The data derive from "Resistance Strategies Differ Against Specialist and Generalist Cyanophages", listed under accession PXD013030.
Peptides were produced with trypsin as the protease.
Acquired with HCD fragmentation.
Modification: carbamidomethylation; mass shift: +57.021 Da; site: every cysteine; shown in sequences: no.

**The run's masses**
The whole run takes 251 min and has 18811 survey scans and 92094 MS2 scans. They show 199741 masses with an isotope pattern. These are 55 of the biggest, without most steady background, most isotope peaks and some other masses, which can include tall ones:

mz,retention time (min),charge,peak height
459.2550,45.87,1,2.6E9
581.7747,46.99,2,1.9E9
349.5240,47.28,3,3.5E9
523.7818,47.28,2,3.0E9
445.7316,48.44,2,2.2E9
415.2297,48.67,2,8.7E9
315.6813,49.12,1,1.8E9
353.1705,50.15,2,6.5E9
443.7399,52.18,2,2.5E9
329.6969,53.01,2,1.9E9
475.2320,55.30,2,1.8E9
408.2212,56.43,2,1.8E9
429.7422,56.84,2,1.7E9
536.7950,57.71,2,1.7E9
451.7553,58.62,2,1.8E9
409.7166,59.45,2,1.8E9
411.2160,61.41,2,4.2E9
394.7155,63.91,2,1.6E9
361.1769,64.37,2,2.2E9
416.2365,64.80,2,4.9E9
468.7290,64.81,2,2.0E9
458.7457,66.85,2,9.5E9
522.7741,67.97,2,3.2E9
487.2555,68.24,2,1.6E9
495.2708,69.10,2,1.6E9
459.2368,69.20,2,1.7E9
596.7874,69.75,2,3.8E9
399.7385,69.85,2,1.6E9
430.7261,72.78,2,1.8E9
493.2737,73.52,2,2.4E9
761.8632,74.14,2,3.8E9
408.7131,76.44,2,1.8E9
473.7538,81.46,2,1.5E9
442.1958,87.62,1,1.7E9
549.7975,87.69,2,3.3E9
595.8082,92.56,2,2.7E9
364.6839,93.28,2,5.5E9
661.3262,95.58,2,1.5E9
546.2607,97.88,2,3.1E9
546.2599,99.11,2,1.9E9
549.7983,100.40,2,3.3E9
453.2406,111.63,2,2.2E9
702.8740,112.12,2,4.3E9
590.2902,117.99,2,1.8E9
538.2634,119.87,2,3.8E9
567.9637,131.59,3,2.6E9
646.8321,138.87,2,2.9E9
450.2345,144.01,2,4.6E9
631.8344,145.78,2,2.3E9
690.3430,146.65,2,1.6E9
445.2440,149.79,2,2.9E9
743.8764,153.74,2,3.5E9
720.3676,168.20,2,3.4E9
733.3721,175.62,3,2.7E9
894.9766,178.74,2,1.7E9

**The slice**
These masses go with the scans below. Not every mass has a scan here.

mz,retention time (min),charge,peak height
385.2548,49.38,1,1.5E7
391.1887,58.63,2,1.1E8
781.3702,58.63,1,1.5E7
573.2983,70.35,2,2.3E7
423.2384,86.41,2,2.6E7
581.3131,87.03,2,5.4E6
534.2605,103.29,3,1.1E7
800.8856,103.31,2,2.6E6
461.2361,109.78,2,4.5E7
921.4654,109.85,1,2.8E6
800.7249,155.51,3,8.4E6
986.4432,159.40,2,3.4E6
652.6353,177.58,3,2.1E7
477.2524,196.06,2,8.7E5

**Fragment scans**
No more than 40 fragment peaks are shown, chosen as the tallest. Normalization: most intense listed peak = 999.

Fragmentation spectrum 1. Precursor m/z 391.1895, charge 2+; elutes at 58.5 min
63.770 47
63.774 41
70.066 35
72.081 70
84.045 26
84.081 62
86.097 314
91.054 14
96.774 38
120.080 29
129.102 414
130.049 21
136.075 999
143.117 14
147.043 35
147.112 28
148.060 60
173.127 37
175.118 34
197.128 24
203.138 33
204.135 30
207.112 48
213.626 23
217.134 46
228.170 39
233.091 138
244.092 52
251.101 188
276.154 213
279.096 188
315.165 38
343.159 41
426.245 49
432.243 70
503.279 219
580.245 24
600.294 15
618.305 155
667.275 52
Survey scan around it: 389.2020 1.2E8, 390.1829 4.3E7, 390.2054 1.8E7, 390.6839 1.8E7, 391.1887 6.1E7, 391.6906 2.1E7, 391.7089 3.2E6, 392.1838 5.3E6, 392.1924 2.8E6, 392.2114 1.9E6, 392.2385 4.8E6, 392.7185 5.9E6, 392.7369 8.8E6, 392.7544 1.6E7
Best candidate: YDAGVKE
Chance of being right: 0.99
Identified fragments: 72.081 = V immonium, 84.045 = E-H2O immonium, 84.081 = K-NH3 immonium, 130.049 = y1-H2O, 136.075 = Y immonium, 148.060 = y1, 228.170 = int VK, 244.092 = int DAG, 251.101 = a2, 276.154 = y2, 279.096 = b2, 343.159 = int DAGV, 432.243 = y4, 503.279 = y5, 600.294 = y6-H2O, 618.305 = y6

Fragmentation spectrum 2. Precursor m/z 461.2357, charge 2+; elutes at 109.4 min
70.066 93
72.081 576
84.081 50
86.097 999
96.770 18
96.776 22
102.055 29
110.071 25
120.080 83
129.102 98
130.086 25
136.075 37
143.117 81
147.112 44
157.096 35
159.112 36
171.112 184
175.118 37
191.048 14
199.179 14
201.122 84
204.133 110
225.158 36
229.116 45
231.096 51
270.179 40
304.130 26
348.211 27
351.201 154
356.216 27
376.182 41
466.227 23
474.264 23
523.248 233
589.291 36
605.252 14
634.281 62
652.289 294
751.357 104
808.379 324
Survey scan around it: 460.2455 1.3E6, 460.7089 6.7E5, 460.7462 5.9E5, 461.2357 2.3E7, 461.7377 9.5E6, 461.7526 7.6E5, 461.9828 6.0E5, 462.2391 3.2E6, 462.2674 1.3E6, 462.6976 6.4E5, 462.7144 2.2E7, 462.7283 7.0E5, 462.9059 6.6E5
Best candidate: LGVEGDFGK
Chance of being right: 0.99
Identified fragments: 72.081 = V immonium, 84.081 = K-NH3 immonium, 86.097 = L/I immonium, 102.055 = E immonium, 120.080 = F immonium, 129.102 = y1-H2O, 130.086 = y1-NH3, 143.117 = a2, 147.112 = y1, 157.096 = int GV, 171.112 = b2, 201.122 = int VE-CO, 204.133 = y2, 229.116 = int VE, 270.179 = b3, 351.201 = y3, 376.182 = y7²⁺, 466.227 = y4, 523.248 = y5, 634.281 = y6-H2O, 652.289 = y6, 751.357 = y7, 808.379 = y8

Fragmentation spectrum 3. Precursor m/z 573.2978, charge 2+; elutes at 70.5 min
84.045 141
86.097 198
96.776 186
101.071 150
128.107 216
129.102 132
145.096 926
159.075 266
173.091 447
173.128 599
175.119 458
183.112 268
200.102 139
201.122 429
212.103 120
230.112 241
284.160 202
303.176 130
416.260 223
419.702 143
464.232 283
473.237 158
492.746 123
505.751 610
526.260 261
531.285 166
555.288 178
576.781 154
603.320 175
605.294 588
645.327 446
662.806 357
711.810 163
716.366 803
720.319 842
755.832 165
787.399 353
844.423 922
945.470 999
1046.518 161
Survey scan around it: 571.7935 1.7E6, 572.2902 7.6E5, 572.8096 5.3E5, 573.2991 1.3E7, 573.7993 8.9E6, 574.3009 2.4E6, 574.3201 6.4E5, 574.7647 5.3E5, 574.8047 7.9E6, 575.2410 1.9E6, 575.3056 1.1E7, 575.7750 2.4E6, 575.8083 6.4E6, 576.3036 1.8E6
Best candidate: VTTGAANDLQR
Chance of being right: 0.99
Identified fragments: 84.045 = Q-NH3 immonium, 86.097 = L/I immonium, 101.071 = Q immonium, 159.075 = int TG, 173.128 = a2, 175.119 = y1, 183.112 = b2-H2O, 200.102 = int GAA, 201.122 = b2, 212.103 = int TGA-H2O, 230.112 = int TGA, 284.160 = b3-H2O, 303.176 = y2, 416.260 = y3, 464.232 = y9-H2O²⁺, 473.237 = y9²⁺, 531.285 = y4, 645.327 = y5, 716.366 = y6, 787.399 = y7, 844.423 = y8, 945.470 = y9, 1046.518 = y10

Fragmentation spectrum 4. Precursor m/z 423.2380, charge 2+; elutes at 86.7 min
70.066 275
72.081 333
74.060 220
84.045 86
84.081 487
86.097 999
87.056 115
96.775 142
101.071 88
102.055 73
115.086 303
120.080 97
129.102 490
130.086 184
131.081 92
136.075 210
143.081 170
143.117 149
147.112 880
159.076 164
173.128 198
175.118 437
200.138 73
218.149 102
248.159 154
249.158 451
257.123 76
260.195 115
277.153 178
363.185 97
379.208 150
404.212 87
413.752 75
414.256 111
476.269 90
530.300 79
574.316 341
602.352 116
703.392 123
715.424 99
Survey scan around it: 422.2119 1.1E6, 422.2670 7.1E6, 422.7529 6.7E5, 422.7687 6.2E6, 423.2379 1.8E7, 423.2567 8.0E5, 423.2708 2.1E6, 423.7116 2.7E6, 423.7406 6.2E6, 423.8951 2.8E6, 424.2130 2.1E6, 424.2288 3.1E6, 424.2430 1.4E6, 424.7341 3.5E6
Best candidate: TGLGLGEAK
Chance of being right: 0.99
Identified fragments: 74.060 = a1, 84.045 = E-H2O immonium, 84.081 = K-NH3 immonium, 86.097 = L/I immonium, 102.055 = E immonium, 129.102 = y1-H2O, 130.086 = y1-NH3, 131.081 = a2, 147.112 = y1, 159.076 = b2, 200.138 = y2-H2O, 218.149 = y2, 404.212 = y4, 574.316 = y6

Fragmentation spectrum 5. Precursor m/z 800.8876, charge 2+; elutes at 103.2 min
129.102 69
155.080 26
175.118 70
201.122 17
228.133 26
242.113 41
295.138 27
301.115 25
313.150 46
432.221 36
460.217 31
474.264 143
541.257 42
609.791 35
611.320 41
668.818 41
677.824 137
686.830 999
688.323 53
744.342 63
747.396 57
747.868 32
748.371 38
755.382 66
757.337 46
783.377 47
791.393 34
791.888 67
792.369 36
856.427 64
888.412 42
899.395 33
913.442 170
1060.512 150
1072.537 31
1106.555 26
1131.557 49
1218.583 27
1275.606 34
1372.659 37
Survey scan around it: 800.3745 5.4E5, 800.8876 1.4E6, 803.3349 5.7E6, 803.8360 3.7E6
Best candidate: IDPGSAFGTGSHPTTR
Chance of being right: 0.99
Identified fragments: 155.080 = int PG, 175.118 = y1, 201.122 = a2, 242.113 = int PGS, 313.150 = int PGSA, 460.217 = int PGSAF, 474.264 = y4, 541.257 = b6, 609.791 = y12²⁺, 611.320 = y5, 677.824 = y14-H2O²⁺, 686.830 = y14²⁺, 688.323 = b7, 744.342 = y15²⁺, 755.382 = y7, 791.888 = precursor-H2O²⁺, 792.369 = precursor-NH3²⁺, 856.427 = y8, 913.442 = y9, 1060.512 = y10, 1131.557 = y11, 1218.583 = y12, 1275.606 = y13, 1372.659 = y14

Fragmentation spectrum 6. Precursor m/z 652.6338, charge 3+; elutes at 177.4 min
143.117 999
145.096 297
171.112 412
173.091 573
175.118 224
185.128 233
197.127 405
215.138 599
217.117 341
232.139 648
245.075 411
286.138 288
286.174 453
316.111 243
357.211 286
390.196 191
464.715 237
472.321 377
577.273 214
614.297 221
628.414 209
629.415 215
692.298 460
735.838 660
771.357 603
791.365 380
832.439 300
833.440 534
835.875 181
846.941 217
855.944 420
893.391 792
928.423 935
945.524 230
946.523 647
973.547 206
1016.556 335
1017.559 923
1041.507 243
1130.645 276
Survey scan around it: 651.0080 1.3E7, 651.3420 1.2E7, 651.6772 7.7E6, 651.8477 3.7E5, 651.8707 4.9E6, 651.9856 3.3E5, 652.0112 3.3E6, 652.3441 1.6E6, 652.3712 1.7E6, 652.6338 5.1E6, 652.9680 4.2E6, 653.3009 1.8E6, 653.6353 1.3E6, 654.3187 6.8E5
Best candidate: AVDEAGADWIHVDVMDGR
Chance of being right: 0.99
Identified fragments: 143.117 = a2, 171.112 = b2, 175.118 = y1, 232.139 = y2, 245.075 = int DE, 286.138 = b3, 316.111 = int DEA, 464.715 = y8²⁺, 577.273 = y5, 614.297 = y10²⁺, 692.298 = y6, 735.838 = y13²⁺, 771.357 = y14²⁺, 791.365 = y7, 835.875 = y15²⁺, 893.391 = y16²⁺, 928.423 = y8, 1041.507 = y9

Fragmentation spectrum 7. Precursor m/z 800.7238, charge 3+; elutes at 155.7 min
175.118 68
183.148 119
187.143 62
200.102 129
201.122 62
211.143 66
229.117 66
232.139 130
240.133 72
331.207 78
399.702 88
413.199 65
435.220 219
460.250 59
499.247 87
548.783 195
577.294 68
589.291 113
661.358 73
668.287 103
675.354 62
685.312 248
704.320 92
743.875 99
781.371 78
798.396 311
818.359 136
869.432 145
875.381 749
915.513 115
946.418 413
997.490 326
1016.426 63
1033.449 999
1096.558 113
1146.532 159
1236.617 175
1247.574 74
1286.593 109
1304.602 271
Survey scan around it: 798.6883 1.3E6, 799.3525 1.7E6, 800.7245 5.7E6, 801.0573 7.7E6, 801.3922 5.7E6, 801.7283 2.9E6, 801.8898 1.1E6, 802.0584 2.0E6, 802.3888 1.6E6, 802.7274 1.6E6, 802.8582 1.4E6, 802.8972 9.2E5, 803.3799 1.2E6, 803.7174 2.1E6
Best candidate: PISDSNAIAQVGTISAGNDEEVGR
Chance of being right: 0.99
Identified fragments: 175.118 = y1, 183.148 = a2, 200.102 = int AQ, 201.122 = int IS, 211.143 = b2, 229.117 = int EV, 232.139 = y2, 331.207 = y3, 413.199 = b4, 460.250 = y4, 589.291 = y5, 668.287 = b7-NH3, 685.312 = b7, 704.320 = y6, 781.371 = b8-NH3, 798.396 = b8, 818.359 = y7, 869.432 = b9, 875.381 = y8, 946.418 = y9, 997.490 = b10, 1016.426 = y10-NH3, 1033.449 = y10, 1096.558 = b11, 1146.532 = y11, 1236.617 = b13-H2O, 1247.574 = y12, 1286.593 = y13-H2O, 1304.602 = y13

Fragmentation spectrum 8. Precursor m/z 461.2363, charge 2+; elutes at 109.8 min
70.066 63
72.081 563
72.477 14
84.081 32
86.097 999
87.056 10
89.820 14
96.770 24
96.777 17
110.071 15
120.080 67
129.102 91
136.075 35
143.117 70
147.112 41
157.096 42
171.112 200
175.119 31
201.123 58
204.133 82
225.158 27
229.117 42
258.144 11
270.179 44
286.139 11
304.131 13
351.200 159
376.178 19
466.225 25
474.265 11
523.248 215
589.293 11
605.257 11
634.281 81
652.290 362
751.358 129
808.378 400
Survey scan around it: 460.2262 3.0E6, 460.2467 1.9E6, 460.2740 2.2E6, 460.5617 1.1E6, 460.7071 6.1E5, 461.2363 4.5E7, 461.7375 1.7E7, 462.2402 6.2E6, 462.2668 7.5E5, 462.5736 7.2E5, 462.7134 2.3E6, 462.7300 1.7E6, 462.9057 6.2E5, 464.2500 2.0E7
The same precursor as scan 2 and at about the same time. The peaks in common include scan 2's y2, y3, y4, y5, y6, y7, y7²⁺ and y8.
Best candidate: LGVEGDFGK
Chance of being right: 0.99
Identified fragments: 72.081 = V immonium, 84.081 = K-NH3 immonium, 86.097 = L/I immonium, 120.080 = F immonium, 129.102 = y1-H2O, 143.117 = a2, 147.112 = y1, 157.096 = int GV, 171.112 = b2, 201.123 = int VE-CO, 204.133 = y2, 229.117 = int VE, 270.179 = b3, 286.139 = int GVE, 351.200 = y3, 376.178 = y7²⁺, 466.225 = y4, 523.248 = y5, 634.281 = y6-H2O, 652.290 = y6, 751.358 = y7, 808.378 = y8

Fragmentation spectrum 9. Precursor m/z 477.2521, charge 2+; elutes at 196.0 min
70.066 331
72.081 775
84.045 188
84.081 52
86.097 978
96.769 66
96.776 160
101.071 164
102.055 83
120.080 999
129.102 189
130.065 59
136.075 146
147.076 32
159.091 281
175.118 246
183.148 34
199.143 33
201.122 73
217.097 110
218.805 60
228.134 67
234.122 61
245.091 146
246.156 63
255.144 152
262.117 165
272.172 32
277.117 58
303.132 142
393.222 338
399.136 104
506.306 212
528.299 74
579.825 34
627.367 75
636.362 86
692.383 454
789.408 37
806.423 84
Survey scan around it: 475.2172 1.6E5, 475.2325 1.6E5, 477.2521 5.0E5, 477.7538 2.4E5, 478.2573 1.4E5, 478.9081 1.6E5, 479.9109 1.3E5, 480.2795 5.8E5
Best candidate: FNWLFAR
Chance of being right: 0.99
Identified fragments: 86.097 = L/I immonium, 120.080 = F immonium, 159.091 = W immonium, 175.118 = y1, 234.122 = a2, 245.091 = b2-NH3, 246.156 = y2, 262.117 = b2, 393.222 = y3, 506.306 = y4, 692.383 = y5, 789.408 = y6-NH3, 806.423 = y6

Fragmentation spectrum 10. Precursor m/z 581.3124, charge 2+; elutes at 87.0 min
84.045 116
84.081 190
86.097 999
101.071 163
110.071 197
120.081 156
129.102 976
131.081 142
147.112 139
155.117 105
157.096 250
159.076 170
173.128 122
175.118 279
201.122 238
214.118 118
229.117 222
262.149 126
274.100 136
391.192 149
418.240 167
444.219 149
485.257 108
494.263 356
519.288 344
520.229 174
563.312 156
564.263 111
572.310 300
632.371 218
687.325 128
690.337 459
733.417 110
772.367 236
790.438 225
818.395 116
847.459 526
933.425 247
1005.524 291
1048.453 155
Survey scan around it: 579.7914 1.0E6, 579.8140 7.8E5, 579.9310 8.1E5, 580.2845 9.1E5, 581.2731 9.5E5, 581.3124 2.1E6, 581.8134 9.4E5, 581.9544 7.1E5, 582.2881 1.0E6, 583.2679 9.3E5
Best candidate: GVGTGGTITGVSR
Chance of being right: 0.99
Identified fragments: 86.097 = L/I immonium, 129.102 = a2, 131.081 = int GT-CO, 157.096 = b2, 159.076 = int GT, 175.118 = y1, 214.118 = b3, 262.149 = y2, 418.240 = y4, 494.263 = y11-H2O²⁺, 519.288 = y5, 572.310 = precursor-H2O²⁺, 632.371 = y6, 733.417 = y7, 790.438 = y8, 847.459 = y9, 1005.524 = y11

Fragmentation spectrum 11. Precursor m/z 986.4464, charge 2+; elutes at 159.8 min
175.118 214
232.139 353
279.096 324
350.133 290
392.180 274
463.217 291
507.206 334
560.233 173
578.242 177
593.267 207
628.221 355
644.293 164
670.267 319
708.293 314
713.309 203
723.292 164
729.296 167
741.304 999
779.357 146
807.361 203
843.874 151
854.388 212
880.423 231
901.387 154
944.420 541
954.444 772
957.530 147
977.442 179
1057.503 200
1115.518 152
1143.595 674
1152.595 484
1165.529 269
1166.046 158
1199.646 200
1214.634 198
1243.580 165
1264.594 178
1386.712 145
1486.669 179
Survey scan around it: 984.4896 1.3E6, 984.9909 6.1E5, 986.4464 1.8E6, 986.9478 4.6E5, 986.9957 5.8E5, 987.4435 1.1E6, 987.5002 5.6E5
Relative to scan 6, this peptide measures about 16.00 Da heavier. The peaks in common include that scan's y1 and y2. Shifted by that mass: scan 6's y5 to 593.267, y6 to 708.293, y7 to 807.361, y8 to 944.420, y9 to 1057.503.
Best candidate: AVDEAGADWIHVDVM(ox)DGR
Chance of being right: 0.99
Identified fragments: 175.118 = y1, 232.139 = y2, 593.267 = y5, 644.293 = y6-CH4SO, 708.293 = y6, 729.296 = b8, 779.357 = y14²⁺, 807.361 = y7, 843.874 = y15²⁺, 880.423 = y8-CH4SO, 901.387 = y16²⁺, 944.420 = y8, 954.444 = precursor-CH4SO²⁺, 977.442 = precursor-H2O²⁺, 1057.503 = y9, 1165.529 = b11, 1243.580 = y10, 1264.594 = b12, 1486.669 = y13

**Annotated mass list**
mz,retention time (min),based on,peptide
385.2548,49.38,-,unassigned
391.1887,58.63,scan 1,YDAGVKE
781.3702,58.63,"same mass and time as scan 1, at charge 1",YDAGVKE
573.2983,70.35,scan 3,VTTGAANDLQR
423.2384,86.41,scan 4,TGLGLGEAK
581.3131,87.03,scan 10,GVGTGGTITGVSR
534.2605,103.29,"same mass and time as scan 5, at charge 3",IDPGSAFGTGSHPTTR
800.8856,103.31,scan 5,IDPGSAFGTGSHPTTR
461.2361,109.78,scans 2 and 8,LGVEGDFGK
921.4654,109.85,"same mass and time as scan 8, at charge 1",LGVEGDFGK
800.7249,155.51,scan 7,PISDSNAIAQVGTISAGNDEEVGR
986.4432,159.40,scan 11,AVDEAGADWIHVDVM(ox)DGR
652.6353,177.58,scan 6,AVDEAGADWIHVDVMDGR
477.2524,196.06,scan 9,FNWLFAR